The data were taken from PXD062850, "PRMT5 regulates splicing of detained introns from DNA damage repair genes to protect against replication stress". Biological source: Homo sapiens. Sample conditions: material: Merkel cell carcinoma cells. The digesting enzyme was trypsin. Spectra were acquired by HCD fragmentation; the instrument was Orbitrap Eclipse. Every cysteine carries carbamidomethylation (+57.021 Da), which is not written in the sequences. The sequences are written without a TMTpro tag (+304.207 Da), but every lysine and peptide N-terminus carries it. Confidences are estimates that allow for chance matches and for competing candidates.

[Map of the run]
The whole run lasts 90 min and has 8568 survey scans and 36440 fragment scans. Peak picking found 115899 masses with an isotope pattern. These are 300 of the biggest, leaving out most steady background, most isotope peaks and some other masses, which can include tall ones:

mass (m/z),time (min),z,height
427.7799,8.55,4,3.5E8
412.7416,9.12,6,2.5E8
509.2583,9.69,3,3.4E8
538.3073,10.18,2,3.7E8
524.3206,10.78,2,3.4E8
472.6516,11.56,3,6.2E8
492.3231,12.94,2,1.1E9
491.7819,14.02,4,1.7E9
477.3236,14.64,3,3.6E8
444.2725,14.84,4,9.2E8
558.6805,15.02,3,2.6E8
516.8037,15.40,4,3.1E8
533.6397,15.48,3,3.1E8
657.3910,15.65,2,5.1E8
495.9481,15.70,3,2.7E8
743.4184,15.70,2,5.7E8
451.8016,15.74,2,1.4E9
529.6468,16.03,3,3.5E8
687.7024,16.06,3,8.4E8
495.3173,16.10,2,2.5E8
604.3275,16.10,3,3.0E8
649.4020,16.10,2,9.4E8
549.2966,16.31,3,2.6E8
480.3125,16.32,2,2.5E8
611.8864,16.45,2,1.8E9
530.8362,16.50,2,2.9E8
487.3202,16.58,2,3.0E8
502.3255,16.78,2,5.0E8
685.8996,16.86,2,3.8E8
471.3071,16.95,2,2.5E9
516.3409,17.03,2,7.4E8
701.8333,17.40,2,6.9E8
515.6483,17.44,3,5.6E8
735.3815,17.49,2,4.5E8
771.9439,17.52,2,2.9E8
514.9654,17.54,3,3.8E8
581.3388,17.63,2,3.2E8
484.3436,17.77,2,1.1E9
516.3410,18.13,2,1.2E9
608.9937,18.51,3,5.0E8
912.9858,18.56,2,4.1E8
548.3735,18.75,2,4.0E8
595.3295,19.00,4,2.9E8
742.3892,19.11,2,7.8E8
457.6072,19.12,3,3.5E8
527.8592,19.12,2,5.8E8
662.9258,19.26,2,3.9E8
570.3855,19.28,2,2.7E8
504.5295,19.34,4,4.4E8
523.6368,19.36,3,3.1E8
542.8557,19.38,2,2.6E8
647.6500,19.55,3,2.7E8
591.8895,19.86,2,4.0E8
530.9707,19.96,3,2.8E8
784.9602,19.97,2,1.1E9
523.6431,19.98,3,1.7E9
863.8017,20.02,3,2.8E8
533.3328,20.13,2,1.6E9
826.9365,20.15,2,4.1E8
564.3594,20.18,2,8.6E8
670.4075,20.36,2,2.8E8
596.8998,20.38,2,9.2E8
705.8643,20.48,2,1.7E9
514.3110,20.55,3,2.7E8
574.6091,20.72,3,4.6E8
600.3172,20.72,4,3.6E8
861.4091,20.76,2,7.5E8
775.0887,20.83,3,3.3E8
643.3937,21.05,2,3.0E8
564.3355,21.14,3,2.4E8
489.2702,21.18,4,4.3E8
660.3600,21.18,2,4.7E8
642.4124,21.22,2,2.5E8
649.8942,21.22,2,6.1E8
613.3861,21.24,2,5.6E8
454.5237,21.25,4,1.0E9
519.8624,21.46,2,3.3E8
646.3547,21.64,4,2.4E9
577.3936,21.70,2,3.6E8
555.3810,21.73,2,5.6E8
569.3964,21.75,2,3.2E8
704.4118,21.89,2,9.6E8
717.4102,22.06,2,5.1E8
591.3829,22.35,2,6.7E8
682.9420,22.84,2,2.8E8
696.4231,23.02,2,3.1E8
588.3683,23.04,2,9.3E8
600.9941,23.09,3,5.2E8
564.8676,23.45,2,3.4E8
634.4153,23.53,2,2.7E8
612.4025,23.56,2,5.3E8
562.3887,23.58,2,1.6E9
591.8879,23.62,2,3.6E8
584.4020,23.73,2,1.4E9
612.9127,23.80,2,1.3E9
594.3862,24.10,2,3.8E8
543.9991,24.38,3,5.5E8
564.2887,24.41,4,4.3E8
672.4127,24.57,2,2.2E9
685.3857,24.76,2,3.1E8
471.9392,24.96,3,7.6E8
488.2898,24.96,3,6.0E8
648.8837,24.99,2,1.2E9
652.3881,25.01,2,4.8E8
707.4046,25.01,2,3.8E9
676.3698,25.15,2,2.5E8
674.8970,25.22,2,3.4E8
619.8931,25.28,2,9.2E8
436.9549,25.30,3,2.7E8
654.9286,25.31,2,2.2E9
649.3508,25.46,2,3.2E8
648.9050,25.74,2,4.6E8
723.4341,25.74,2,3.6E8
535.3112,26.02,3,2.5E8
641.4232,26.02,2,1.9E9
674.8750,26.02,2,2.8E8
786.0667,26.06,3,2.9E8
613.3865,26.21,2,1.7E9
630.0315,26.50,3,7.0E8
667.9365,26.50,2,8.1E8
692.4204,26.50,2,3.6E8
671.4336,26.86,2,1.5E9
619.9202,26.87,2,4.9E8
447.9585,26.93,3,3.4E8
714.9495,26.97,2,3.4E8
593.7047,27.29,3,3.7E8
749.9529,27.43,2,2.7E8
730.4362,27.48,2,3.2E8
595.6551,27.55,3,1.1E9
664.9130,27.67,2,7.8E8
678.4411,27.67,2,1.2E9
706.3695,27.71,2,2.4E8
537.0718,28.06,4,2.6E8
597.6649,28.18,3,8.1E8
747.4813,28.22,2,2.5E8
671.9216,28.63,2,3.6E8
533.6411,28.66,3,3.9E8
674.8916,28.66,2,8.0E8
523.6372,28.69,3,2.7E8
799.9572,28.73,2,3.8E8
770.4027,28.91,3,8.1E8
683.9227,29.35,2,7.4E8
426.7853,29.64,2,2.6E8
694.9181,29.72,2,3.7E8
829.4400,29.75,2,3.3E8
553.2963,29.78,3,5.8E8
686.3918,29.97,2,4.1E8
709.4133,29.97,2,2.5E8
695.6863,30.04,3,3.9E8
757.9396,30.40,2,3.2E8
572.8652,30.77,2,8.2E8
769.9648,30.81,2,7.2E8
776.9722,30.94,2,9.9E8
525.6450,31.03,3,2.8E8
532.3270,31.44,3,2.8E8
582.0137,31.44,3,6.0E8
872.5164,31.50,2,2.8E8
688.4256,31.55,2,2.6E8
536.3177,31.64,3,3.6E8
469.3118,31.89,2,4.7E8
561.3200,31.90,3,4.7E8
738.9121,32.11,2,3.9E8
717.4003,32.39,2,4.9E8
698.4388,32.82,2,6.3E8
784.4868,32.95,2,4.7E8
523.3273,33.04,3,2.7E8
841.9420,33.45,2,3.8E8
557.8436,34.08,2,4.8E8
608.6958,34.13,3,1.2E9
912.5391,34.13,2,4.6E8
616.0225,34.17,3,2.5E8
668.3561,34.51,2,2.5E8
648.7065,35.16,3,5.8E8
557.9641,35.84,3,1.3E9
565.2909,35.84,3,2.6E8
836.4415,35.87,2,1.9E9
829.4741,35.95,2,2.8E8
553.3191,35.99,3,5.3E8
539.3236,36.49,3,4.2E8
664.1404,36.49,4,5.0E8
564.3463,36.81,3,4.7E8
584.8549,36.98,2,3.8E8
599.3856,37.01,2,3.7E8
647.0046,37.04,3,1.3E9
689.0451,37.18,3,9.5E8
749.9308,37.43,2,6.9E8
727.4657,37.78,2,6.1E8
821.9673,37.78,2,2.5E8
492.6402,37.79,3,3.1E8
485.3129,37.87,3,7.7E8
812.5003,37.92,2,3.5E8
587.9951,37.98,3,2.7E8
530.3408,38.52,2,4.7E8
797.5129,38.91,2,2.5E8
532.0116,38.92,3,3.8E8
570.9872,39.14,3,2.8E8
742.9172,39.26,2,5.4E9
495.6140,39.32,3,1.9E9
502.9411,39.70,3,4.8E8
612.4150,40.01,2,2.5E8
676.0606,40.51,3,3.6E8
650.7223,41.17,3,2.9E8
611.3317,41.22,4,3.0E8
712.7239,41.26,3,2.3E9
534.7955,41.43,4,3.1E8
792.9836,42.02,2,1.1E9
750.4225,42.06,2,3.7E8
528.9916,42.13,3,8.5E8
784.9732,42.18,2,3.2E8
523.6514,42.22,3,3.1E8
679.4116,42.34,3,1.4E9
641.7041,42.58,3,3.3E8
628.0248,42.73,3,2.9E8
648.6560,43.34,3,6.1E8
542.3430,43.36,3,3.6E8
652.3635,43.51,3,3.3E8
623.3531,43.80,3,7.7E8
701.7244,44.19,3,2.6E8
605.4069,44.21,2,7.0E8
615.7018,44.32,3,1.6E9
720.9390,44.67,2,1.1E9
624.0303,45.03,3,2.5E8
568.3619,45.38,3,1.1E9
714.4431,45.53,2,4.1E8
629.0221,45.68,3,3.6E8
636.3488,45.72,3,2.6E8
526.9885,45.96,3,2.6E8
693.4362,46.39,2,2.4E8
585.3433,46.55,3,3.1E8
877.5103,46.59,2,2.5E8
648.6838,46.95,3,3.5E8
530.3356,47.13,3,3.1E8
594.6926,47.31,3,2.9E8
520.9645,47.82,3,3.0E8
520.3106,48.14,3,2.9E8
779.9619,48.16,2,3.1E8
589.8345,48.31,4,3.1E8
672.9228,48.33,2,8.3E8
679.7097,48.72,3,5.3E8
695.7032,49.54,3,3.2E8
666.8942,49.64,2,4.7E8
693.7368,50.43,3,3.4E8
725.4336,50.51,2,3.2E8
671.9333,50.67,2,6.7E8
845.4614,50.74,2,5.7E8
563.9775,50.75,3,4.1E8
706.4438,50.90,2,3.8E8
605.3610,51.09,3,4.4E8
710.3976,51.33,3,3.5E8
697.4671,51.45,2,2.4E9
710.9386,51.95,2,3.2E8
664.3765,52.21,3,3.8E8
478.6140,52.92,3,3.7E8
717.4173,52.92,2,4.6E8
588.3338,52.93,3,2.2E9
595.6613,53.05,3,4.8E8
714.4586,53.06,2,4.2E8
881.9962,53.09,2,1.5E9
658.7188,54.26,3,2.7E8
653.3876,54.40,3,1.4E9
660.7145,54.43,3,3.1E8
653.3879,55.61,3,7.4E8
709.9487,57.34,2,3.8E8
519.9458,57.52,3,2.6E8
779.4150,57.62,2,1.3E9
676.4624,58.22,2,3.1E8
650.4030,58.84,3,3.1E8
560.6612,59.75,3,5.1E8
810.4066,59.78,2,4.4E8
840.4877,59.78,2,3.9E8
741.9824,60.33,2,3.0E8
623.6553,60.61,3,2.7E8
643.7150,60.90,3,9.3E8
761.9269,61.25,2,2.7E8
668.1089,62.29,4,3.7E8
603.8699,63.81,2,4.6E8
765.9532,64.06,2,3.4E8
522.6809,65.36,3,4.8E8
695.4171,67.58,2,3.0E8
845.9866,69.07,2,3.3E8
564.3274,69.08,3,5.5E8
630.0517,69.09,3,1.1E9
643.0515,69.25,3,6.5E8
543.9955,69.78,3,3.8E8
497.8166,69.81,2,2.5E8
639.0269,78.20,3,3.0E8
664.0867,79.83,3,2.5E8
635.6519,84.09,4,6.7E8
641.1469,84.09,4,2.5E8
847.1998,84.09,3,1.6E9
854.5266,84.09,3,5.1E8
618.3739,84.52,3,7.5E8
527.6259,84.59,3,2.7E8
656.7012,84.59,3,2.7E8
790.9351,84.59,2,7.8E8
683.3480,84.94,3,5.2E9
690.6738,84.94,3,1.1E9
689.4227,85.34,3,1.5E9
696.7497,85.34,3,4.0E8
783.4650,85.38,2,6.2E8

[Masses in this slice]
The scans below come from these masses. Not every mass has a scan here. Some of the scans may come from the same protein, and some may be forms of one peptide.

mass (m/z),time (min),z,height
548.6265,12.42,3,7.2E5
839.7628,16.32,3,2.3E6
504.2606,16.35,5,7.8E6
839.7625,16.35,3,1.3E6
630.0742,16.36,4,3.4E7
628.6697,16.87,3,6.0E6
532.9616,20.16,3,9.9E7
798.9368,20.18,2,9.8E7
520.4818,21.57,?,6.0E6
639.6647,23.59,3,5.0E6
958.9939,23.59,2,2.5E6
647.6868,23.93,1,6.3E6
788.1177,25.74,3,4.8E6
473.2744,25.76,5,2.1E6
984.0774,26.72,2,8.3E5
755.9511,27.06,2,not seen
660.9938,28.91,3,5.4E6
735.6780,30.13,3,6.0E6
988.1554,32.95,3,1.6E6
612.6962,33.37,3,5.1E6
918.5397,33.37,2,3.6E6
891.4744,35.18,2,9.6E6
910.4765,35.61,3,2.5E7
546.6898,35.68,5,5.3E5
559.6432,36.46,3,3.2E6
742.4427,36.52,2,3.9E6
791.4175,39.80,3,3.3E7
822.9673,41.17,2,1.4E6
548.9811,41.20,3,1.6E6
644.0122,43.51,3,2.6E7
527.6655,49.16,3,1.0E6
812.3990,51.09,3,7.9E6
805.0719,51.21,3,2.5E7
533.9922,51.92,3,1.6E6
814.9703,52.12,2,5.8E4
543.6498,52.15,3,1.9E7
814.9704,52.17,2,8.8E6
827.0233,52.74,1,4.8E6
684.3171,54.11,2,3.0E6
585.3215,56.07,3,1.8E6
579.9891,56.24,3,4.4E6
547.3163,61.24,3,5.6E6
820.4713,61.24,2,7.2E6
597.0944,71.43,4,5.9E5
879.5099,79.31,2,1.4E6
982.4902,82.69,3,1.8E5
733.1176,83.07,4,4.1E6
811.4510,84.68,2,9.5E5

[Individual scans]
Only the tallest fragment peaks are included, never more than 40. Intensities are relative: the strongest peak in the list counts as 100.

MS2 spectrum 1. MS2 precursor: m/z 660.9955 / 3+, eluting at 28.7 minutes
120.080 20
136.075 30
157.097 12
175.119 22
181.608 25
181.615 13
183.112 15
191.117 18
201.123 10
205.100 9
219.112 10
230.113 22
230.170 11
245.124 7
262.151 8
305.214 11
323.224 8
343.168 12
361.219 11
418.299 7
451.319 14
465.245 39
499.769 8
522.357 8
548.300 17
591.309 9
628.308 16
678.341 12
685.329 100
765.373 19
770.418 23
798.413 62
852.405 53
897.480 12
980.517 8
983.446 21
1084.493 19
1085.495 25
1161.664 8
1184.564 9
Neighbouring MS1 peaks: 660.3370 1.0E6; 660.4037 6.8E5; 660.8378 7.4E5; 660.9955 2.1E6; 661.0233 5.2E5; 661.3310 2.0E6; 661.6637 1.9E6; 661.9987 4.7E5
Plausible peptides:
  CYGIVTMSSSTEVSR (prob. 99%)
Ion assignments: 136.075 imm(Y) | 175.119 y1 | 183.112 internal-VT-18 | 201.123 internal-VT | 245.124 y2-17 | 262.151 y2 | 305.214 cleaved tag | 361.219 y3 | 465.245 b1 | 591.309 y5 | 628.308 b2 | 678.341 y6 | 685.329 b3 | 765.373 y7 | 770.418 a4 | 798.413 b4 | 852.405 y8 | 897.480 b5 | 980.517 b6-18 | 983.446 y9 | 1084.493 y10 | 1085.495 y10 isotope

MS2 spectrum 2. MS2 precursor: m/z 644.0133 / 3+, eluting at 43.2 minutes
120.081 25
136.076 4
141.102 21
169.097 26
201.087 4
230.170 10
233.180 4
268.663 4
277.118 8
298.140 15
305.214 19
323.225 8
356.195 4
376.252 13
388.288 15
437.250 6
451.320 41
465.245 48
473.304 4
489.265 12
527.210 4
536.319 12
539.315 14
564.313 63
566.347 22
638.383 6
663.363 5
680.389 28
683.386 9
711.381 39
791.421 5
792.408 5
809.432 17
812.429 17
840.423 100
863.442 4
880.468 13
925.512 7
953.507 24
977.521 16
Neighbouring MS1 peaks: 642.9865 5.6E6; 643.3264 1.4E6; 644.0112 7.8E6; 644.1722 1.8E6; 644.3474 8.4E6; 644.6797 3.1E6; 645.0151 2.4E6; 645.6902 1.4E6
Plausible peptides:
  CVFELPAENDK (prob. 99%)
Ion assignments: 120.081 imm(F) | 141.102 internal-PA-28 | 169.097 internal-PA | 201.087 internal-AE | 277.118 internal-FE | 298.140 internal-PAE | 305.214 cleaved tag | 437.250 a1 | 451.320 y1 | 465.245 b1 | 489.265 y6^2 | 527.210 internal-PAEND | 536.319 a2 | 564.313 b2 | 566.347 y2 | 663.363 y3-17 | 680.389 y3 | 683.386 a3 | 711.381 b3 | 791.421 y4-18 | 792.408 y4-17 | 809.432 y4 | 812.429 a4 | 840.423 b4 | 863.442 y5-17 | 880.468 y5 | 925.512 a5 | 953.507 b5 | 977.521 y6

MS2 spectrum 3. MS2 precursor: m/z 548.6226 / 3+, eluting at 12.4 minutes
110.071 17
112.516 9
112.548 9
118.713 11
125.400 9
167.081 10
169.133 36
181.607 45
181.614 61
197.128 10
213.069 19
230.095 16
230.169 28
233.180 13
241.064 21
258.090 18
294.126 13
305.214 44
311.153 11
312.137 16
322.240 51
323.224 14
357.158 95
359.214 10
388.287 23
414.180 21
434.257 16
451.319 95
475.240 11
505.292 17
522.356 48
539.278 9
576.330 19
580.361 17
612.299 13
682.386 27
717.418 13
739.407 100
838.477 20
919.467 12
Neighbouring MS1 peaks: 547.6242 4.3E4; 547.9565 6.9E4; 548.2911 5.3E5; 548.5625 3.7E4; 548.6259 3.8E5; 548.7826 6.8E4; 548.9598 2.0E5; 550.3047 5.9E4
Plausible peptides:
  EAAVEDLHHYR (prob. 90%)
Ion assignments: 110.071 imm(H) | 305.214 cleaved tag | 434.257 b1 | 475.240 y3 | 505.292 b2 | 576.330 b3 | 612.299 y4 | 919.467 b6

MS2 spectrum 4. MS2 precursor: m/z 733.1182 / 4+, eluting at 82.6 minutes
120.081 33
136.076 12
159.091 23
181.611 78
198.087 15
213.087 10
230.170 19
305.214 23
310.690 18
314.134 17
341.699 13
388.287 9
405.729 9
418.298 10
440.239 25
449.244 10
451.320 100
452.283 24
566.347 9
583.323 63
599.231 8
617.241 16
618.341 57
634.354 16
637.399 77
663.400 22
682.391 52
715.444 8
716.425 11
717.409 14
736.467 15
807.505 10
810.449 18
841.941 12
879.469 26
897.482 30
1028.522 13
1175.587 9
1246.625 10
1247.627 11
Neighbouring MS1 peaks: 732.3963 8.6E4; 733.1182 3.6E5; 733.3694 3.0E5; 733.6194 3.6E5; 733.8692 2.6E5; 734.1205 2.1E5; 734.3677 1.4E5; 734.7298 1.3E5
Plausible peptides:
  FMVQSMFAPTDTSDMEAVWK (prob. 99%)
Ion assignments: 120.081 imm(F) | 159.091 imm(W) | 305.214 cleaved tag | 310.690 y2-17^2 | 314.134 internal-PTD | 451.320 y1 | 452.283 b1 | 583.323 b2 | 617.241 internal-PTDTSD | 637.399 y2 | 682.391 b3 | 736.467 y3 | 807.505 y4 | 810.449 b4 | 879.469 b5-18 | 897.482 b5 | 1028.522 b6 | 1175.587 b7 | 1246.625 b8 | 1247.627 b8 isotope

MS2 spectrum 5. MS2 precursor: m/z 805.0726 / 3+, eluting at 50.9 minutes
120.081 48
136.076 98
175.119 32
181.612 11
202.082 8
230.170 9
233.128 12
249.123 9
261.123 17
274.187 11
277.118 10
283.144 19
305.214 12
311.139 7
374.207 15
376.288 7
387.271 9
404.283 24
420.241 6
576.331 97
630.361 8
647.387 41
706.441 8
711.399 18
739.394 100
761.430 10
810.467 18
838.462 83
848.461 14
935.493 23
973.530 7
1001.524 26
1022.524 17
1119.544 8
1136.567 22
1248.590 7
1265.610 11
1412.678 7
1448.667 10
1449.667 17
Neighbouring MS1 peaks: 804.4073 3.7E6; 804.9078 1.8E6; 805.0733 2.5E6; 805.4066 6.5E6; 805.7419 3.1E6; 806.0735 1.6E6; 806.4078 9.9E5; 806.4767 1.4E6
Plausible peptides:
  VGDYVYFENSSSNPYLVR (prob. 99%)
Ion assignments: 120.081 imm(F) | 136.076 imm(Y) | 175.119 y1 | 202.082 internal-NS | 233.128 internal-PY-28 | 249.123 internal-FE-28 | 261.123 internal-PY | 274.187 y2 | 277.118 internal-FE | 283.144 internal-YF-28 | 305.214 cleaved tag | 311.139 internal-YF | 374.207 internal-PYL | 376.288 a1 | 387.271 y3 | 404.283 b1 | 576.331 b3 | 630.361 y5-17 | 647.387 y5 | 711.399 a4 | 739.394 b4 | 761.430 y6 | 810.467 a5 | 838.462 b5 | 848.461 y7 | 935.493 y8 | 973.530 a6 | 1001.524 b6 | 1022.524 y9 | 1119.544 y10-17 | 1136.567 y10 | 1248.590 y11-17 | 1265.610 y11 | 1412.678 y12

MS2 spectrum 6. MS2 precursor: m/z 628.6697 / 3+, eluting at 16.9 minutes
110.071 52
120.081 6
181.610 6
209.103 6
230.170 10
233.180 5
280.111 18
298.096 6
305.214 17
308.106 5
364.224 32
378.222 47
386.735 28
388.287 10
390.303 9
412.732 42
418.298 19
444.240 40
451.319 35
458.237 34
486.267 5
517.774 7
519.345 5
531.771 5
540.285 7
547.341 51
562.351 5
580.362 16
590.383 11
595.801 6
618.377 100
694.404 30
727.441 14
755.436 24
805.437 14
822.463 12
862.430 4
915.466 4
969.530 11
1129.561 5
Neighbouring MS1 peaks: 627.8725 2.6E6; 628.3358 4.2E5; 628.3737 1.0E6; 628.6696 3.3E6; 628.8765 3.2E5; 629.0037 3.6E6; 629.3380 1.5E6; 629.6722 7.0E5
Plausible peptides:
  IEAHCFQNEK (prob. 99%)
Ion assignments: 110.071 imm(H) | 120.081 imm(F) | 209.103 internal-AH | 280.111 internal-CF-28 | 298.096 internal-HC | 305.214 cleaved tag | 308.106 internal-CF | 378.222 b4^2 | 390.303 a1 | 418.298 b1 | 451.319 y1 | 458.237 b5^2 | 519.345 a2 | 531.771 b6^2 | 547.341 b2 | 562.351 y2-18 | 580.362 y2 | 590.383 a3 | 595.801 b7^2 | 618.377 b3 | 694.404 y3 | 727.441 a4 | 755.436 b4 | 805.437 y4-17 | 822.463 y4 | 915.466 b5 | 969.530 y5 | 1129.561 y6

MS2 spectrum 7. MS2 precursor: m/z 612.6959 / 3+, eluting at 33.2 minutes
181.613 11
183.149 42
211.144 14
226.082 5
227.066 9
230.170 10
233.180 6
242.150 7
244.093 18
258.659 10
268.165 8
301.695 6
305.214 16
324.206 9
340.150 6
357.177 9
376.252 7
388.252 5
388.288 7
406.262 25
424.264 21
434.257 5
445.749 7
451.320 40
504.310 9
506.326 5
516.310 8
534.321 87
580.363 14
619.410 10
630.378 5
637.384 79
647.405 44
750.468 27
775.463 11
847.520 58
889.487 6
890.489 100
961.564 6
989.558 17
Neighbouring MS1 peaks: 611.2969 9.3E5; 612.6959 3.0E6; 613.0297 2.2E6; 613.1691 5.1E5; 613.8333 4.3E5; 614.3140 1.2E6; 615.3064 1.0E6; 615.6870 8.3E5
Plausible peptides:
  TQLQDVPLGEK (prob. 99%)
Ion assignments: 183.149 internal-PL-28 | 211.144 internal-PL | 242.150 internal-QL | 244.093 internal-QD | 268.165 internal-PLG | 305.214 cleaved tag | 357.177 internal-LQD | 406.262 b1 | 424.264 y5^2 | 451.320 y1 | 506.326 a2 | 516.310 b2-18 | 534.321 b2 | 580.363 y2 | 619.410 a3 | 630.378 b3-17 | 637.384 y3 | 647.405 b3 | 750.468 y4 | 775.463 b4 | 847.520 y5 | 890.489 b5 | 961.564 a6 | 989.558 b6

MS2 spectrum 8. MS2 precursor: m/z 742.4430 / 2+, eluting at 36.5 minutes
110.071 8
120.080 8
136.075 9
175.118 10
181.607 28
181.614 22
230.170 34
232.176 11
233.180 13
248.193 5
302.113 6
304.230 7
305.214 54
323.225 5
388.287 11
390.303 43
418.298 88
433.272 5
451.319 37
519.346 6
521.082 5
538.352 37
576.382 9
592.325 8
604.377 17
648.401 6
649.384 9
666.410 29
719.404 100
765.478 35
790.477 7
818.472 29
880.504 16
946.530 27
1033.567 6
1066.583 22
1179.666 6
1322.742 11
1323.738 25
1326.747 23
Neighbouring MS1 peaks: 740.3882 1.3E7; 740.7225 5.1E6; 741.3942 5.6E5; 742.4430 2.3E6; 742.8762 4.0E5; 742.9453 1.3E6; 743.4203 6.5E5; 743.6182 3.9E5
Plausible peptides:
  LWDVQSK (prob. 99%)
Ion assignments: 302.113 internal-WD | 305.214 cleaved tag | 390.303 a1 | 418.298 b1 | 451.319 y1 | 538.352 y2 | 576.382 a2 | 604.377 b2 | 648.401 y3-18 | 649.384 y3-17 | 666.410 y3 | 719.404 b3 | 765.478 y4 | 790.477 a4 | 818.472 b4 | 880.504 y5 | 946.530 b5 | 1033.567 b6 | 1066.583 y6

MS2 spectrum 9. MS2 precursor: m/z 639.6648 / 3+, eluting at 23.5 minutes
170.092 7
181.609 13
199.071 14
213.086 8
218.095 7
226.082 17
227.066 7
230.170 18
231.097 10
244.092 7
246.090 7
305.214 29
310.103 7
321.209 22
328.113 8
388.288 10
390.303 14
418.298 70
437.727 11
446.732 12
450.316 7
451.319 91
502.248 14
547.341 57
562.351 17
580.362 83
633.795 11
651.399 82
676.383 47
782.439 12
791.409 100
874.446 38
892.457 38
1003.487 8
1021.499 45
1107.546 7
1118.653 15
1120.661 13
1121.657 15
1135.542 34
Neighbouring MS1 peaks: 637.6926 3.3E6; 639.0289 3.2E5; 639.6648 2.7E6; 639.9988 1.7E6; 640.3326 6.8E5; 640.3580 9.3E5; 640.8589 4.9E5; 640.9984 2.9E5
Plausible peptides:
  IEEDTENMAEK (prob. 99%)
Ion assignments: 213.086 internal-TE-18 | 218.095 internal-NM-28 | 226.082 internal-EN-18 | 231.097 internal-TE | 244.092 internal-EN | 246.090 internal-NM | 305.214 cleaved tag | 390.303 a1 | 418.298 b1 | 451.319 y1 | 547.341 b2 | 562.351 y2-18 | 580.362 y2 | 651.399 y3 | 676.383 b3 | 782.439 y4 | 791.409 b4 | 874.446 b5-18 | 892.457 b5 | 1003.487 b6-18 | 1021.499 b6 | 1107.546 a7 | 1135.542 b7

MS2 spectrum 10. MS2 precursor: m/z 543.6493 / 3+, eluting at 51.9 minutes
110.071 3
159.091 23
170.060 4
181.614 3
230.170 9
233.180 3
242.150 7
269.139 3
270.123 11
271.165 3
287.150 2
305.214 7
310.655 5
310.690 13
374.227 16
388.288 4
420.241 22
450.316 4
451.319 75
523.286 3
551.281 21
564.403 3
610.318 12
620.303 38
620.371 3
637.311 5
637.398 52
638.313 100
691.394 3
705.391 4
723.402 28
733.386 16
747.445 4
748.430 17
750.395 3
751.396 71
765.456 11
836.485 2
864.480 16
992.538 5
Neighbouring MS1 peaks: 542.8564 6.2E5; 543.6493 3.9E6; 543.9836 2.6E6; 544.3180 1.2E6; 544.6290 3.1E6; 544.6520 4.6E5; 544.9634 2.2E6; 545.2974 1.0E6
Plausible peptides:
  DMSIIQWK (prob. 99%)
Ion assignments: 159.091 imm(W) | 242.150 internal-IQ | 305.214 cleaved tag | 310.690 y2-17^2 | 420.241 b1 | 451.319 y1 | 523.286 a2 | 551.281 b2 | 610.318 a3 | 620.303 b3-18 | 620.371 y2-17 | 637.398 y2 | 638.313 b3 | 723.402 a4 | 733.386 b4-18 | 747.445 y3-18 | 748.430 y3-17 | 751.396 b4 | 765.456 y3 | 836.485 a5 | 864.480 b5 | 992.538 b6

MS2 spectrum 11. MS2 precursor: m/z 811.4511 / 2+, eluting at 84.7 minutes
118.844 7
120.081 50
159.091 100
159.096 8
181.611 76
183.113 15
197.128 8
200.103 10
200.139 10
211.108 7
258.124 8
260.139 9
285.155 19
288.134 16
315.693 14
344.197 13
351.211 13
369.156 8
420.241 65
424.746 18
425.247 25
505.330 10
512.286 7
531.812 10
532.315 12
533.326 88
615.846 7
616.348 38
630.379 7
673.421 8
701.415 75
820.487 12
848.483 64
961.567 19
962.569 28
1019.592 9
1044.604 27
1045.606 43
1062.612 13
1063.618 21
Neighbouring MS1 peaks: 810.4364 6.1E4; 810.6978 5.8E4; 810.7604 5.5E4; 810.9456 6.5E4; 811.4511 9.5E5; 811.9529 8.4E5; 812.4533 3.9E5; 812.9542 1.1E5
Plausible peptides:
  DIPAFLTWAQVG (prob. 90%)
Ion assignments: 120.081 imm(F) | 159.091 imm(W) | 200.103 internal-AQ | 258.124 internal-WA | 260.139 internal-TW-28 | 285.155 y3-18 | 288.134 internal-TW | 420.241 b1 | 505.330 a2 | 533.326 b2 | 630.379 b3 | 673.421 a4 | 701.415 b4 | 820.487 a5 | 848.483 b5 | 961.567 b6 | 1044.604 b7-18 | 1062.612 b7

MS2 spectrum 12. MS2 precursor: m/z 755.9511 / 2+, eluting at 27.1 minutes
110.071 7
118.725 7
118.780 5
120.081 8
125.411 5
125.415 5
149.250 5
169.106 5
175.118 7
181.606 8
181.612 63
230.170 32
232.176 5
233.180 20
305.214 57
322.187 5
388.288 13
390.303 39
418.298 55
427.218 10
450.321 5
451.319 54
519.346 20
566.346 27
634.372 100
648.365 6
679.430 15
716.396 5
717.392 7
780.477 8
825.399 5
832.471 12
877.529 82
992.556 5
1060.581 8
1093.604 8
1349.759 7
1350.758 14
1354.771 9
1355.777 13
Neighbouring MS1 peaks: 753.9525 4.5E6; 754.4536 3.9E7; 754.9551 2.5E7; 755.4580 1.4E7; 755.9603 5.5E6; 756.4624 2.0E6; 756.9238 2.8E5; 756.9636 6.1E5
Plausible peptides:
  ITDPTIDK (prob. 99%)
Ion assignments: 305.214 cleaved tag | 390.303 a1 | 418.298 b1 | 427.218 internal-DPTI | 451.319 y1 | 519.346 b2 | 566.346 y2 | 634.372 b3 | 679.430 y3 | 780.477 y4 | 832.471 b5 | 877.529 y5 | 992.556 y6 | 1060.581 b7 | 1093.604 y7

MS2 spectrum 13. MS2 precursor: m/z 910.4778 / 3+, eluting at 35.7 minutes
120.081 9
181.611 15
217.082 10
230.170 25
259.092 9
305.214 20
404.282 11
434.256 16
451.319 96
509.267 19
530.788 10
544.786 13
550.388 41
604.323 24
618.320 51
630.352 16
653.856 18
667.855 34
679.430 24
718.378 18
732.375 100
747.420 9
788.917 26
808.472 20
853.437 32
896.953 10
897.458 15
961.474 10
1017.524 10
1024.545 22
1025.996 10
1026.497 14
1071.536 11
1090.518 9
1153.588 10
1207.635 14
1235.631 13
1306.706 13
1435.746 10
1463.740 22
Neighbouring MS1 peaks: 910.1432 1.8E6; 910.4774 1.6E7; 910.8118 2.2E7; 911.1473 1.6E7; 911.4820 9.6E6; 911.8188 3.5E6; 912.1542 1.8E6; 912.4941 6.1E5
Plausible peptides:
  EGRPSGEAFVELESEEEVK (prob. 99%)
Ion assignments: 120.081 imm(F) | 217.082 internal-ES | 259.092 internal-EE | 305.214 cleaved tag | 434.256 b1 | 451.319 y1 | 509.267 b7^2 | 544.786 b8^2 | 550.388 y2 | 618.320 b9^2 | 630.352 b3-17 | 667.855 b10^2 | 679.430 y3 | 732.375 b11^2 | 788.917 b12^2 | 808.472 y4 | 853.437 b13^2 | 896.953 b14^2 | 897.458 b14^2 isotope | 961.474 b15^2 | 1017.524 b7 | 1024.545 y6 | 1025.996 b16^2 | 1026.497 b16^2 isotope | 1071.536 b8-17 | 1090.518 b17^2 | 1153.588 y7 | 1207.635 a9 | 1235.631 b9 | 1435.746 a11 | 1463.740 b11

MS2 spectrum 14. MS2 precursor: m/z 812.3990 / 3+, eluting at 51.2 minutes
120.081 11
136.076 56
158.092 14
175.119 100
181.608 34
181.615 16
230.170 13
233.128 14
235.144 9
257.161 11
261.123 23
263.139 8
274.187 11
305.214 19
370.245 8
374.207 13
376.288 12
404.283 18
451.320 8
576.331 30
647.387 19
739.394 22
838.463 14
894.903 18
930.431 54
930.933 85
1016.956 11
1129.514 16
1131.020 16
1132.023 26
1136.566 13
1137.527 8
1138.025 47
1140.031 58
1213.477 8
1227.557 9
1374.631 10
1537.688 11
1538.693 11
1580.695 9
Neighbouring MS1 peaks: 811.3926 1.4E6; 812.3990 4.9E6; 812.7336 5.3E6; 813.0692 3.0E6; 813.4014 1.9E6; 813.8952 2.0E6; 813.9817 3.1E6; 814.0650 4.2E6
Plausible peptides:
  VGDYVYFENSSSNPYLVR + a sodium ion in place of a proton (+21.982 Da) (site open) (prob. 40%)
Ion assignments: 120.081 imm(F) | 136.076 imm(Y) | 158.092 y1-17 | 175.119 y1 | 233.128 internal-PY-28 | 235.144 internal-YV-28 | 257.161 y2-17 | 261.123 internal-PY | 263.139 internal-YV | 274.187 y2 | 305.214 cleaved tag | 370.245 y3-17 | 374.207 internal-PYL | 376.288 a1 | 404.283 b1 | 576.331 b3 | 647.387 y5 | 739.394 b4 | 838.463 b5 | 930.431 y15^2 | 930.933 y15^2 isotope | 1136.566 y10 | 1580.695 y13-17

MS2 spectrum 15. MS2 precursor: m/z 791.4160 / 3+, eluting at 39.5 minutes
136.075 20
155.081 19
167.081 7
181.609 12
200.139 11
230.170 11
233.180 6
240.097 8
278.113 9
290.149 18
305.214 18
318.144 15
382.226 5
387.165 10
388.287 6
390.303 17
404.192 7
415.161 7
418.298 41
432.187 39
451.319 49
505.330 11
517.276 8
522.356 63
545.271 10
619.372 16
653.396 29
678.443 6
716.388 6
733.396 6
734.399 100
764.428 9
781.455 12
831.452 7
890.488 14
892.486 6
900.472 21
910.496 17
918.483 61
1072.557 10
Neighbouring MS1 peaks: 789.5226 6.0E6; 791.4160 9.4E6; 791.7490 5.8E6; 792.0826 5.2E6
Plausible peptides:
  ISNDPSPGYNIEQMAK (prob. 99%)
Ion assignments: 136.075 imm(Y) | 155.081 internal-PG | 278.113 internal-YN | 305.214 cleaved tag | 318.144 internal-PGY | 390.303 a1 | 418.298 b1 | 432.187 internal-PGYN | 451.319 y1 | 505.330 b2 | 522.356 y2 | 545.271 internal-PGYNI | 619.372 b3 | 653.396 y3 | 716.388 b4-18 | 734.399 b4 | 764.428 y4-17 | 781.455 y4 | 831.452 b5 | 890.488 a6 | 892.486 y5-18 | 900.472 b6-18 | 910.496 y5 | 918.483 b6 | 1072.557 b8

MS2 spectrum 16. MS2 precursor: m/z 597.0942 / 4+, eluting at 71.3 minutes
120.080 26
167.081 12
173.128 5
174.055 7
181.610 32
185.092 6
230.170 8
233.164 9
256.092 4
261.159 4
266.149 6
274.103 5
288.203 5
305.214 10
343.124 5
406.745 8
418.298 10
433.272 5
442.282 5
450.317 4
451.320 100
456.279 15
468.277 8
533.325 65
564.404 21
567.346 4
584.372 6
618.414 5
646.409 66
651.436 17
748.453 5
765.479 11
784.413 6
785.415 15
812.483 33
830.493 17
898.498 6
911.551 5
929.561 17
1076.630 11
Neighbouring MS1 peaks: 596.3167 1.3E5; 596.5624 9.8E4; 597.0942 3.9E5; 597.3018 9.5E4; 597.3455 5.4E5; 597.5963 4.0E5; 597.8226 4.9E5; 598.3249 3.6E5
Plausible peptides:
  IDIPSVFIGESSANSLK (prob. 99%)
Ion assignments: 120.080 imm(F) | 167.081 internal-PS-18 | 185.092 internal-PS | 233.164 internal-FI-28 | 256.092 internal-GES-18 | 261.159 internal-FI | 274.103 internal-GES | 305.214 cleaved tag | 418.298 b1 | 451.320 y1 | 533.325 b2 | 564.404 y2 | 618.414 a3 | 646.409 b3 | 651.436 y3 | 748.453 y4-17 | 765.479 y4 | 812.483 b5-18 | 830.493 b5 | 911.551 b6-18 | 929.561 b6 | 1076.630 b7

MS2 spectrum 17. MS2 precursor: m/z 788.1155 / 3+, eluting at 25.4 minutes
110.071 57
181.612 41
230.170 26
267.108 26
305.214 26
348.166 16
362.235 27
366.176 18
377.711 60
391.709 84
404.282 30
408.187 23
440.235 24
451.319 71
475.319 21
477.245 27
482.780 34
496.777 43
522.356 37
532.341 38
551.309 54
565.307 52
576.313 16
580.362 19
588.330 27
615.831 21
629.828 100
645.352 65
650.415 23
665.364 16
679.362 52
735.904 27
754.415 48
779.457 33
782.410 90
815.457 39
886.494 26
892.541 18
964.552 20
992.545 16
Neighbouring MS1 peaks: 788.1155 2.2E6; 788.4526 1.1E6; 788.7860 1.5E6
Plausible peptides:
  GPEGHPLHEVLLEQAK (prob. 99%)
Ion assignments: 110.071 imm(H) | 267.108 internal-HE | 305.214 cleaved tag | 348.166 internal-HEV-18 | 362.235 b1 | 366.176 internal-HEV | 391.709 b5^2 | 440.235 b6^2 | 451.319 y1 | 477.245 internal-PLHE | 496.777 b7^2 | 522.356 y2 | 565.307 b8^2 | 576.313 internal-PLHEV | 588.330 b3 | 629.828 b9^2 | 645.352 b4 | 650.415 y3 | 679.362 b10^2 | 735.904 b11^2 | 754.415 a5 | 779.457 y4 | 782.410 b5 | 892.541 y5 | 964.552 a7 | 992.545 b7

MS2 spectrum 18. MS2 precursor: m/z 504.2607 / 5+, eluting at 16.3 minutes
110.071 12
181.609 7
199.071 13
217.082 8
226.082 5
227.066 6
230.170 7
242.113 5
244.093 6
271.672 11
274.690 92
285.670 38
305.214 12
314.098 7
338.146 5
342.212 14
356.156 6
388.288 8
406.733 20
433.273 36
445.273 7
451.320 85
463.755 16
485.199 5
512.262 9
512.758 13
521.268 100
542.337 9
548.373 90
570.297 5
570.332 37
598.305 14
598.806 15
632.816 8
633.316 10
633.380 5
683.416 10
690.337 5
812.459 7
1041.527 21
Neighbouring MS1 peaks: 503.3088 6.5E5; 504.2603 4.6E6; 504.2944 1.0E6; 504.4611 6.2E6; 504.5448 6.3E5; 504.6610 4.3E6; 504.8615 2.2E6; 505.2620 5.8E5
Plausible peptides:
  QHLENDPGSNEDTDIPK (prob. 99%)
Ion assignments: 110.071 imm(H) | 199.071 internal-DT-18 | 217.082 internal-DT | 226.082 internal-EN-18 | 242.113 internal-PGS | 244.093 internal-EN | 274.690 y2^2 | 285.670 b2^2 | 305.214 cleaved tag | 342.212 b3^2 | 356.156 internal-PGSN | 406.733 b4^2 | 433.273 b1 | 451.320 y1 | 463.755 b5^2 | 485.199 internal-PGSNE | 512.262 b6-18^2 | 512.758 b6-17^2 | 521.268 b6^2 | 542.337 a2 | 548.373 y2 | 570.332 b2 | 598.305 b8^2 | 598.806 b8^2 isotope | 632.816 b9-18^2 | 633.316 b9-18^2 isotope | 683.416 b3 | 812.459 b4 | 1041.527 b6

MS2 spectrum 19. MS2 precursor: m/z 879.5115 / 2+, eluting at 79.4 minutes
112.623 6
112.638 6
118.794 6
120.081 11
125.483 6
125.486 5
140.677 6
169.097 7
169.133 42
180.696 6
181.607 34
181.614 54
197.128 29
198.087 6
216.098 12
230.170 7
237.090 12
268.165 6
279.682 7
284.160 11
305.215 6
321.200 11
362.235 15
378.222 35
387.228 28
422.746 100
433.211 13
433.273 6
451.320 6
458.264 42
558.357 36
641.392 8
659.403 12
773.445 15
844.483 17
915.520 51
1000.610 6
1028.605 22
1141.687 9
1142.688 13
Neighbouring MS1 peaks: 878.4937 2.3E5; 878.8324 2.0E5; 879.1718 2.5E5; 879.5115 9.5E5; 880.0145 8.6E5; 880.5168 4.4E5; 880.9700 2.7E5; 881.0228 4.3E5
Plausible peptides:
  GPVTNAAILLAPVSM (prob. 99%)
Ion assignments: 237.090 y2 | 268.165 internal-APV | 284.160 internal-PVS | 305.215 cleaved tag | 362.235 b1 | 433.211 y4 | 558.357 b3 | 641.392 b4-18 | 659.403 b4 | 773.445 b5 | 844.483 b6 | 915.520 b7 | 1000.610 a8 | 1028.605 b8 | 1141.687 b9

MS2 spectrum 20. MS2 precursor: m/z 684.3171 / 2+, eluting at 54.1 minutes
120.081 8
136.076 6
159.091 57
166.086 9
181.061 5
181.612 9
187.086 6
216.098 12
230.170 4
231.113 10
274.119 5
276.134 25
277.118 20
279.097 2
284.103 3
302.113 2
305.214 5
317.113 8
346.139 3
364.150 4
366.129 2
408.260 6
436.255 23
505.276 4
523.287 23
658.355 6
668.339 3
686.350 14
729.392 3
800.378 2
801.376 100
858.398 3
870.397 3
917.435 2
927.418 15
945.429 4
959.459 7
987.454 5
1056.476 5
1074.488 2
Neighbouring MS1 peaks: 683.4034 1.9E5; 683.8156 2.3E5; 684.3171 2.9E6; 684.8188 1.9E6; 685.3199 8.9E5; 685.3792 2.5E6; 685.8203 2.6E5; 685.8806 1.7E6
Plausible peptides:
  MSYDWSQF (prob. 99%)
Ion assignments: 120.081 imm(F) | 136.076 imm(Y) | 159.091 imm(W) | 166.086 y1 | 216.098 internal-SQ | 274.119 internal-WS | 276.134 y2-18 | 277.118 y2-17 | 279.097 internal-YD | 302.113 internal-DW | 305.214 cleaved tag | 364.150 y3-17 | 366.129 internal-SYD | 408.260 a1 | 436.255 b1 | 505.276 b2-18 | 523.287 b2 | 658.355 a3 | 668.339 b3-18 | 686.350 b3 | 801.376 b4 | 959.459 a5 | 987.454 b5 | 1056.476 b6-18 | 1074.488 b6

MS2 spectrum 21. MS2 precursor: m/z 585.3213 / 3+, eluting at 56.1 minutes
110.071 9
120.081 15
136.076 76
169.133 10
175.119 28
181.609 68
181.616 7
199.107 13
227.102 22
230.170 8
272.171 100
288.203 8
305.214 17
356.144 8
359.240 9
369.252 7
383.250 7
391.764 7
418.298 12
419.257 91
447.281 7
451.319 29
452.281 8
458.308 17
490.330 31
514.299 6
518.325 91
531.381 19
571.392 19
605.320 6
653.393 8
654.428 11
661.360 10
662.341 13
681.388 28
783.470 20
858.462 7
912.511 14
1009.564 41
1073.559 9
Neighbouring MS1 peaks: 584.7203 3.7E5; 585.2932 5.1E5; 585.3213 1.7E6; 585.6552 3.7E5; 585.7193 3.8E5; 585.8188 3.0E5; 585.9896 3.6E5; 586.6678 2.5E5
Plausible peptides:
  NVYPEEM(ox)IVALR (prob. 99%)
Ion assignments: 136.076 imm(Y) | 175.119 y1 | 199.107 internal-PE-28 | 227.102 internal-PE | 288.203 y2 | 305.214 cleaved tag | 356.144 internal-PEE | 359.240 y3 | 419.257 b1 | 458.308 y4 | 490.330 a2 | 518.325 b2 | 571.392 y5 | 653.393 a3 | 654.428 y6-64 | 681.388 b3 | 783.470 y7-64 | 912.511 y8-64 | 1009.564 y9-64 | 1073.559 y9

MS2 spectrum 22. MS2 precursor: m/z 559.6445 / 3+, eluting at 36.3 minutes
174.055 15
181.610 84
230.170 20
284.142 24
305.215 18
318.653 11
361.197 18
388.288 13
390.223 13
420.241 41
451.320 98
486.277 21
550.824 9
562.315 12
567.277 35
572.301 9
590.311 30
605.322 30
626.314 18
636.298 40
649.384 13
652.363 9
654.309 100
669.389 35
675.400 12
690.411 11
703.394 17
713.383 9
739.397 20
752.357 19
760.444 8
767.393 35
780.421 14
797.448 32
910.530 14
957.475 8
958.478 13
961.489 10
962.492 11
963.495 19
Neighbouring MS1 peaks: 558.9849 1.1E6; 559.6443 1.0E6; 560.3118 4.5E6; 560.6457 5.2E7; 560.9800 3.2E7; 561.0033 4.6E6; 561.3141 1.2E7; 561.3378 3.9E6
Plausible peptides:
  DM(ox)SIIQW(diox)K (prob. 90%)
Ion assignments: 305.215 cleaved tag | 420.241 b1 | 451.320 y1 | 567.277 b2 | 590.311 b3-64 | 626.314 a3 | 636.298 b3-18 | 652.363 y2-17 | 654.309 b3 | 669.389 y2 | 703.394 b4-64 | 739.397 a4 | 767.393 b4 | 780.421 y3-17 | 797.448 y3 | 910.530 y4

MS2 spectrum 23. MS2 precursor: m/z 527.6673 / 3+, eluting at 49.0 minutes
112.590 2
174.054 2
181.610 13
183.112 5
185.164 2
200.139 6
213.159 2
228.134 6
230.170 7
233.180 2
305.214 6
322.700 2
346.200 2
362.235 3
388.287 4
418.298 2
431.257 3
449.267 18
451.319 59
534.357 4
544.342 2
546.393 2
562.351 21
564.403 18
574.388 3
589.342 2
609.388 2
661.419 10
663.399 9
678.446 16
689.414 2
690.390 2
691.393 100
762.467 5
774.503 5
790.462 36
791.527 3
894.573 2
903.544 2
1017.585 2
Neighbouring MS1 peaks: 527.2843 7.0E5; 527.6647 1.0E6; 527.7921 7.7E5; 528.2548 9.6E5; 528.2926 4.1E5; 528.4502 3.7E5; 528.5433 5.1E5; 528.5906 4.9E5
Plausible peptides:
  GSLEVLNLK (prob. 99%)
Ion assignments: 185.164 internal-VL-28 | 200.139 internal-LN-28 | 213.159 internal-VL | 228.134 internal-LN | 305.214 cleaved tag | 362.235 b1 | 431.257 b2-18 | 449.267 b2 | 451.319 y1 | 534.357 a3 | 544.342 b3-18 | 546.393 y2-18 | 562.351 b3 | 564.403 y2 | 661.419 y3-17 | 663.399 a4 | 678.446 y3 | 691.393 b4 | 762.467 a5 | 774.503 y4-17 | 790.462 b5 | 791.527 y4 | 903.544 b6 | 1017.585 b7

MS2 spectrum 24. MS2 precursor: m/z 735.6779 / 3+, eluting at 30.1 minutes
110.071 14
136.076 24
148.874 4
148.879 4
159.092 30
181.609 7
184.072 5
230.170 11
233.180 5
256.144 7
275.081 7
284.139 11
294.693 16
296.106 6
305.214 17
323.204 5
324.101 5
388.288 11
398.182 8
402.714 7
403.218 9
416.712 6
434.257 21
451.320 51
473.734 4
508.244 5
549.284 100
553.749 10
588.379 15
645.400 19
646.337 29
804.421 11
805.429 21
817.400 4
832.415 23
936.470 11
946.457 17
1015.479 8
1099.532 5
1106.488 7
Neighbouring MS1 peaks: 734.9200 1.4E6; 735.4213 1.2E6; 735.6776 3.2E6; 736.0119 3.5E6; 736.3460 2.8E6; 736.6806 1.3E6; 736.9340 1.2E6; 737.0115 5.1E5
Plausible peptides:
  EDPWNCYMCGHK (prob. 99%)
Ion assignments: 110.071 imm(H) | 136.076 imm(Y) | 159.092 imm(W) | 256.144 internal-PW-28 | 275.081 internal-NC | 284.139 internal-PW | 294.693 y2^2 | 296.106 internal-CY-28 | 305.214 cleaved tag | 323.204 y3^2 | 324.101 internal-CY | 398.182 internal-PWN | 403.218 y4^2 | 434.257 b1 | 451.320 y1 | 549.284 b2 | 588.379 y2 | 645.400 y3 | 646.337 b3 | 804.421 a4 | 805.429 y4 | 832.415 b4 | 936.470 y5 | 946.457 b5 | 1099.532 y6 | 1106.488 b6

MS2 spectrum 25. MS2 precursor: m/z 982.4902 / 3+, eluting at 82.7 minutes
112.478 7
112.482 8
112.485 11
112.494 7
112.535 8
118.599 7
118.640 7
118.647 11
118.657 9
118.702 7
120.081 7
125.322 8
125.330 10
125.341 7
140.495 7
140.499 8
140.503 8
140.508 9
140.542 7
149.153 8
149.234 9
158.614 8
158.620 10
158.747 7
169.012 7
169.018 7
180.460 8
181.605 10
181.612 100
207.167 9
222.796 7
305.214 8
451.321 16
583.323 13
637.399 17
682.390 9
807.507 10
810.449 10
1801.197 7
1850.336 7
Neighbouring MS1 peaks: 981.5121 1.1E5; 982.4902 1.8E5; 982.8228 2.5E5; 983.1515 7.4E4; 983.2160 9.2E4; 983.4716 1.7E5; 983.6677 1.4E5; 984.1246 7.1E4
Compared with scan 4, the neutral mass is about 16.01 Da heavier. Recurring here: scan 4's b2, b3, b4, y1, y2 and y4.
Plausible peptides:
  FMVQSM(ox)FAPTDTSDMEAVWK (prob. 50%)
  FMVQSMFAPTDTSDM(ox)EAVWK (prob. 40%)
These differ only in where the modification sits.
Ion assignments, assuming the first: 120.081 imm(F) | 305.214 cleaved tag | 451.321 y1 | 583.323 b2 | 637.399 y2 | 682.390 b3 | 807.507 y4 | 810.449 b4

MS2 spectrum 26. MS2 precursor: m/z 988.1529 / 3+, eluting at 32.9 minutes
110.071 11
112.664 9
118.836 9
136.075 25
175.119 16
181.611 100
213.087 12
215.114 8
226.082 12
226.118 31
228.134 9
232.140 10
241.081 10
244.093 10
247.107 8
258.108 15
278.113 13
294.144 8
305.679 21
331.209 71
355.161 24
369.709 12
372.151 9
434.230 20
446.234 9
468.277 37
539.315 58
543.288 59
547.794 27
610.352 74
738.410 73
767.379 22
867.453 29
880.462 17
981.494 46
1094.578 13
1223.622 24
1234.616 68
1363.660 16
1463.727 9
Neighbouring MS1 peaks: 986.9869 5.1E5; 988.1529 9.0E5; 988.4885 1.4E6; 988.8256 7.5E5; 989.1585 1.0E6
Plausible peptides:
  YAAQENLEYNVEPQEISHPDVGR (prob. 99%)
Ion assignments: 110.071 imm(H) | 136.075 imm(Y) | 175.119 y1 | 213.087 internal-PD | 215.114 y2-17 | 226.082 internal-EN-18 | 226.118 internal-PQ | 228.134 internal-NL | 232.140 y2 | 244.093 internal-EN | 258.108 internal-QE | 278.113 internal-YN | 331.209 y3 | 355.161 internal-EPQ | 372.151 internal-QEN | 446.234 y4 | 468.277 b1 | 539.315 b2 | 543.288 y5 | 610.352 b3 | 738.410 b4 | 767.379 y7 | 867.453 b5 | 880.462 y8 | 981.494 b6 | 1094.578 b7 | 1223.622 b8 | 1234.616 y11 | 1363.660 y12

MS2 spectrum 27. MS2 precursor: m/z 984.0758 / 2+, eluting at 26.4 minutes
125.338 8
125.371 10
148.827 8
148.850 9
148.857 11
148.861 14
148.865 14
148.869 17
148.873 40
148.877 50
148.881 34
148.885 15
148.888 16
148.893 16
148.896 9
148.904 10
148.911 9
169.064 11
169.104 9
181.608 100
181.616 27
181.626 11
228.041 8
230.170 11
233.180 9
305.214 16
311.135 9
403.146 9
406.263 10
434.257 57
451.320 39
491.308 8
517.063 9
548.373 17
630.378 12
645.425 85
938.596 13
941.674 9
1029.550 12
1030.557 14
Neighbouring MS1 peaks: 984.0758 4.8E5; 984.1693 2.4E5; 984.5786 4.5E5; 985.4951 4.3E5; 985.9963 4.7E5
Plausible peptides:
  EPVGPSSAPPVPPK (prob. 90%)
Ion assignments: 305.214 cleaved tag | 406.263 a1 | 434.257 b1 | 451.320 y1 | 548.373 y2 | 630.378 b3 | 645.425 y3 | 938.596 y6 | 1029.550 b8 | 1030.557 b8 isotope

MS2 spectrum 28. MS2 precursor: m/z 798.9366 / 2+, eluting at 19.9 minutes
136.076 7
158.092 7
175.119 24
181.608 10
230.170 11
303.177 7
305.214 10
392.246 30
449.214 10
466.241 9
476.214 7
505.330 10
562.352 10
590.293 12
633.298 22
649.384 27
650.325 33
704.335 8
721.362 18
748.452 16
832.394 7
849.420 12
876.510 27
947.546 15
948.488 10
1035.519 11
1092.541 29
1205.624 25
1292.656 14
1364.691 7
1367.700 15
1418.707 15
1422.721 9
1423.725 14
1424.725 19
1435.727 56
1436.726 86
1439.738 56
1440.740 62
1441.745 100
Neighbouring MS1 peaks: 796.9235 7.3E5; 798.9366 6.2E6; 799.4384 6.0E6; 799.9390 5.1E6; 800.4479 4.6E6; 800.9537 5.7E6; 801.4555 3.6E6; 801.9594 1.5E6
Plausible peptides:
  SLGSVQAPSYGAR (prob. 99%)
Ion assignments: 136.076 imm(Y) | 158.092 y1-17 | 175.119 y1 | 303.177 y3 | 305.214 cleaved tag | 392.246 b1 | 449.214 y4-17 | 466.241 y4 | 476.214 internal-PSYGA | 505.330 b2 | 562.352 b3 | 633.298 y6-17 | 649.384 b4 | 650.325 y6 | 704.335 y7-17 | 721.362 y7 | 748.452 b5 | 832.394 y8-17 | 849.420 y8 | 876.510 b6 | 947.546 b7 | 948.488 y9 | 1035.519 y10 | 1092.541 y11 | 1205.624 y12

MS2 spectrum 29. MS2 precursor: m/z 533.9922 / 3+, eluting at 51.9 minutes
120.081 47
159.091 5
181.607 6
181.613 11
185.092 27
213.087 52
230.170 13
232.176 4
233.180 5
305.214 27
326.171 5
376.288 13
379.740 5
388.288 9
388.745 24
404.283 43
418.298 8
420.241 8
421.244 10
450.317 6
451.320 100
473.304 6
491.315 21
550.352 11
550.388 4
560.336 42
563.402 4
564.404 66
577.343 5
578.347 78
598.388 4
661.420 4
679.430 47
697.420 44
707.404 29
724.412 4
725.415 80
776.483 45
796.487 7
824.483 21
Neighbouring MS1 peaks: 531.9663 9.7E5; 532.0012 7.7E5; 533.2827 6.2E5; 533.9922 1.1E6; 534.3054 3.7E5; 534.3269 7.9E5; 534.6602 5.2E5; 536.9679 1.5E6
Plausible peptides:
  VSSFVPDLK (prob. 99%)
Ion assignments: 120.081 imm(F) | 185.092 internal-PD-28 | 213.087 internal-PD | 305.214 cleaved tag | 326.171 internal-PDL | 376.288 a1 | 379.740 y4-18^2 | 388.745 y4^2 | 404.283 b1 | 451.320 y1 | 473.304 b2-18 | 491.315 b2 | 550.352 a3 | 560.336 b3-18 | 564.404 y2 | 578.347 b3 | 661.420 y3-18 | 679.430 y3 | 697.420 a4 | 707.404 b4-18 | 725.415 b4 | 776.483 y4 | 796.487 a5 | 824.483 b5

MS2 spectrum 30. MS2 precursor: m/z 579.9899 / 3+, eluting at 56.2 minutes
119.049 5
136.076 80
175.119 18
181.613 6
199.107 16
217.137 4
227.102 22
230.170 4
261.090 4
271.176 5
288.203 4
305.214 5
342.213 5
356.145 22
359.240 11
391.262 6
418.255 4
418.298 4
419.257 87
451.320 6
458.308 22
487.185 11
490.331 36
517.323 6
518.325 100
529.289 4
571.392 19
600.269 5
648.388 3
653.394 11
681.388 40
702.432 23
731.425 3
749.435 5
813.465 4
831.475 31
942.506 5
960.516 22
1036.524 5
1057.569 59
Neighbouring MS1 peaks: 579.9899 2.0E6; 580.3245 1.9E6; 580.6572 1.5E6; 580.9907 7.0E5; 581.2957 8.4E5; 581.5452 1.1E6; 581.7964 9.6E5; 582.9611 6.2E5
Relative to scan 21, the neutral mass is about 15.99 Da lighter. Shared peaks include that scan's b1, b2, b3, y1, y2, y3, y4 and y5. Moved by the same mass: that scan's y9 to 1057.569.
Plausible peptides:
  NVYPEEMIVALR (prob. 99%)
Ion assignments: 136.076 imm(Y) | 175.119 y1 | 199.107 internal-PE-28 | 227.102 internal-PE | 261.090 internal-EM | 271.176 y2-17 | 288.203 y2 | 305.214 cleaved tag | 342.213 y3-17 | 356.145 internal-PEE | 359.240 y3 | 391.262 a1 | 419.257 b1 | 458.308 y4 | 487.185 internal-PEEM | 490.331 a2 | 518.325 b2 | 529.289 y9^2 | 571.392 y5 | 600.269 internal-PEEMI | 653.394 a3 | 681.388 b3 | 702.432 y6 | 813.465 y7-18 | 831.475 y7 | 942.506 y8-18 | 960.516 y8 | 1036.524 b6 | 1057.569 y9

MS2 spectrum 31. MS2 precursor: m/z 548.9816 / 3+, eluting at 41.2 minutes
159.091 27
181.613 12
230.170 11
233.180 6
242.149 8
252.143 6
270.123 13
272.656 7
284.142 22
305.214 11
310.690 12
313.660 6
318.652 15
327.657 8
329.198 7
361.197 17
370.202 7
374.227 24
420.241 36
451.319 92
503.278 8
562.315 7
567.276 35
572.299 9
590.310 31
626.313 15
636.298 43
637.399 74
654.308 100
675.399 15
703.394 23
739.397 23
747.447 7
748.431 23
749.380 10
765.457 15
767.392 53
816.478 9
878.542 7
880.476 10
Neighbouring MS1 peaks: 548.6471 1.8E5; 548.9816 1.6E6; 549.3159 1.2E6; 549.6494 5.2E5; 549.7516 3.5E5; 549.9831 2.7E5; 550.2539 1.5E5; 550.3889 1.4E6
Against scan 10, this peptide measures about 16.00 Da heavier. Recurring here: that scan's b1, y1, y2 and y3. Moved by the same mass: that scan's b2 to 567.276, b3 to 654.308, b4 to 767.392, b5 to 880.476.
Plausible peptides:
  DM(ox)SIIQWK (prob. 99%)
Ion assignments: 159.091 imm(W) | 242.149 internal-IQ | 305.214 cleaved tag | 310.690 y2-17^2 | 420.241 b1 | 451.319 y1 | 503.278 b2-64 | 567.276 b2 | 590.310 b3-64 | 626.313 a3 | 636.298 b3-18 | 637.399 y2 | 654.308 b3 | 703.394 b4-64 | 739.397 a4 | 747.447 y3-18 | 748.431 y3-17 | 749.380 b4-18 | 765.457 y3 | 767.392 b4 | 816.478 b5-64 | 878.542 y4 | 880.476 b5

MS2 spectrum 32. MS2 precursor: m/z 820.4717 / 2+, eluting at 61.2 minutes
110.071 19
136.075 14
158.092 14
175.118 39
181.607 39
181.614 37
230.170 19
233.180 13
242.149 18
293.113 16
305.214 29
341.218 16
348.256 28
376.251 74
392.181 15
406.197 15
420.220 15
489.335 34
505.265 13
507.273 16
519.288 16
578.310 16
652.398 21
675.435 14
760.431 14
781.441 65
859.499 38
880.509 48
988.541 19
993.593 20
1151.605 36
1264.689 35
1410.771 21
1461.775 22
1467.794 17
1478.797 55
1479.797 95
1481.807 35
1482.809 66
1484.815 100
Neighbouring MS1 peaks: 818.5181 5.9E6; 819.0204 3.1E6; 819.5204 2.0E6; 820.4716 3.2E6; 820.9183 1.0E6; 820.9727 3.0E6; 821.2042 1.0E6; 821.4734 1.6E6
Plausible peptides:
  AIYEVLQVASSR (prob. 99%)
Ion assignments: 136.075 imm(Y) | 158.092 y1-17 | 175.118 y1 | 242.149 internal-LQ | 293.113 internal-YE | 305.214 cleaved tag | 341.218 internal-VLQ | 348.256 a1 | 376.251 b1 | 392.181 internal-YEV | 406.197 internal-IYE | 420.220 y4 | 489.335 b2 | 505.265 internal-IYEV | 519.288 y5 | 652.398 b3 | 760.431 y7 | 781.441 b4 | 859.499 y8 | 880.509 b5 | 988.541 y9 | 993.593 b6 | 1151.605 y10 | 1264.689 y11

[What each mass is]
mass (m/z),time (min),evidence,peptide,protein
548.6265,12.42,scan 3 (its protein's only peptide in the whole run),EAAVEDLHHYR,PISD (rests on one peptide)
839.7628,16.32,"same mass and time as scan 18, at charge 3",QHLENDPGSNEDTDIPK,TXNL1
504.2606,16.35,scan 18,QHLENDPGSNEDTDIPK,TXNL1
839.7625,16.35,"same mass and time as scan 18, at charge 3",QHLENDPGSNEDTDIPK,TXNL1
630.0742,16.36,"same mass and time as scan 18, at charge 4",QHLENDPGSNEDTDIPK,TXNL1
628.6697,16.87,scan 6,IEAHCFQNEK,SERGEF
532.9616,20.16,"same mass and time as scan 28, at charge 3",SLGSVQAPSYGAR,KRT18 (or a close relative)
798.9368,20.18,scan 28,SLGSVQAPSYGAR,KRT18 (or a close relative)
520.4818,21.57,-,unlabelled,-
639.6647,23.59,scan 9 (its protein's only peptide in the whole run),IEEDTENMAEK,VPS37B (rests on one peptide)
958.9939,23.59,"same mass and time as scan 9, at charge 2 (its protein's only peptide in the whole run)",IEEDTENMAEK,VPS37B (rests on one peptide)
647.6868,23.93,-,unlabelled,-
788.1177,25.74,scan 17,GPEGHPLHEVLLEQAK,NDUFAF1
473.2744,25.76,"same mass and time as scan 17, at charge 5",GPEGHPLHEVLLEQAK,NDUFAF1
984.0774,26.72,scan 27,EPVGPSSAPPVPPK,RPRD2
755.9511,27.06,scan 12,ITDPTIDK,KDM1B
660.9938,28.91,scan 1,CYGIVTMSSSTEVSR,SLTM
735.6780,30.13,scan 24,EDPWNCYMCGHK,DNMT3A
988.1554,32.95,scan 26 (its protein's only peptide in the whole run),YAAQENLEYNVEPQEISHPDVGR,FBXO21 (rests on one peptide)
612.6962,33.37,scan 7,TQLQDVPLGEK,KDM1B
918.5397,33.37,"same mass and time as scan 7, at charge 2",TQLQDVPLGEK,KDM1B
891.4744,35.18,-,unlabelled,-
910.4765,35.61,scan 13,EGRPSGEAFVELESEEEVK,HNRNPH2
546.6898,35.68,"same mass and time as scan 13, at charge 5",EGRPSGEAFVELESEEEVK,HNRNPH2
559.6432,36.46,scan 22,DM(ox)SIIQW(diox)K,EML4
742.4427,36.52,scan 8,LWDVQSK,WDR18
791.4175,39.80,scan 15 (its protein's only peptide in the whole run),ISNDPSPGYNIEQMAK,OSGEP (rests on one peptide)
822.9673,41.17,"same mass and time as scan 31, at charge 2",DM(ox)SIIQWK,EML4
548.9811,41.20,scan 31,DM(ox)SIIQWK,EML4
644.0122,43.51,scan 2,CVFELPAENDK,VAPB
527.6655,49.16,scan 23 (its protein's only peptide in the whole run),GSLEVLNLK,SBDS (rests on one peptide)
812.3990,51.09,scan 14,"VGDYVYFENSSSNPYLVR, carrying a sodium ion in place of a proton (+21.982 Da) at an undetermined site (only a guess)","MTA2, if the peptide is right"
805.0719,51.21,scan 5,VGDYVYFENSSSNPYLVR,MTA2
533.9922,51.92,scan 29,VSSFVPDLK,SMG6
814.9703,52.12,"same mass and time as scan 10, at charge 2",DMSIIQWK,EML4
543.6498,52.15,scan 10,DMSIIQWK,EML4
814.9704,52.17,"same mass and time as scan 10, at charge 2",DMSIIQWK,EML4
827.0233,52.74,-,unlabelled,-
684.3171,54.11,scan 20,MSYDWSQF,NDUFAF1
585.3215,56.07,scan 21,NVYPEEM(ox)IVALR,RPRD2
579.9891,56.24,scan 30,NVYPEEMIVALR,RPRD2
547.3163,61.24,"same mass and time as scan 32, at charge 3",AIYEVLQVASSR,DNMT3A
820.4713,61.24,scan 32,AIYEVLQVASSR,DNMT3A
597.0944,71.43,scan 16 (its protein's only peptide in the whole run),IDIPSVFIGESSANSLK,RNF13 (rests on one peptide)
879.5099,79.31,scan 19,GPVTNAAILLAPVSM,WDR18
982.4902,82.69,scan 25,FMVQSM(ox)FAPTDTSDMEAVWK (site uncertain),VAPB
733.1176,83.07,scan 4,FMVQSMFAPTDTSDMEAVWK,VAPB
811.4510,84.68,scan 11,DIPAFLTWAQVG,SMG6

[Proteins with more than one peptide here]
- Scans 2, 4 and 25: 2 peptides of Vesicle-associated membrane protein-associated protein B/C (VAPB, O95292). These scans cover residues 88-107 and 121-131 of its 243 residues.
- Scans 7 and 12: 2 peptides of Lysine-specific histone demethylase 2 (KDM1B, Q8NB78). These scans cover residues 474-481 and 502-512 of its 822 residues.
- Scans 8 and 19: 2 peptides of WD repeat-containing protein 18 (WDR18, Q9BV38). These scans cover residues 295-301 and 311-325 of its 432 residues.
- Scans 11 and 29: 2 peptides of Telomerase-binding protein EST1A (SMG6, Q86US8). These scans cover residues 1012-1020 and 1408-1419 of its 1419 residues.
- Scans 17 and 20: 2 peptides of Complex I intermediate-associated protein 30, mitochondrial (NDUFAF1, Q9Y375). These scans cover residues 107-122 and 198-205 of its 327 residues.
- Scans 21, 27 and 30: 2 peptides of Regulation of nuclear pre-mRNA domain-containing protein 2 (RPRD2, Q5VT52). These scans cover residues 131-142 and 1208-1221 of its 1461 residues.
- Scans 24 and 32: 2 peptides of DNA (cytosine-5)-methyltransferase 3A (DNMT3A, Q9Y6K1). These scans cover residues 368-379 and 578-589 of its 912 residues.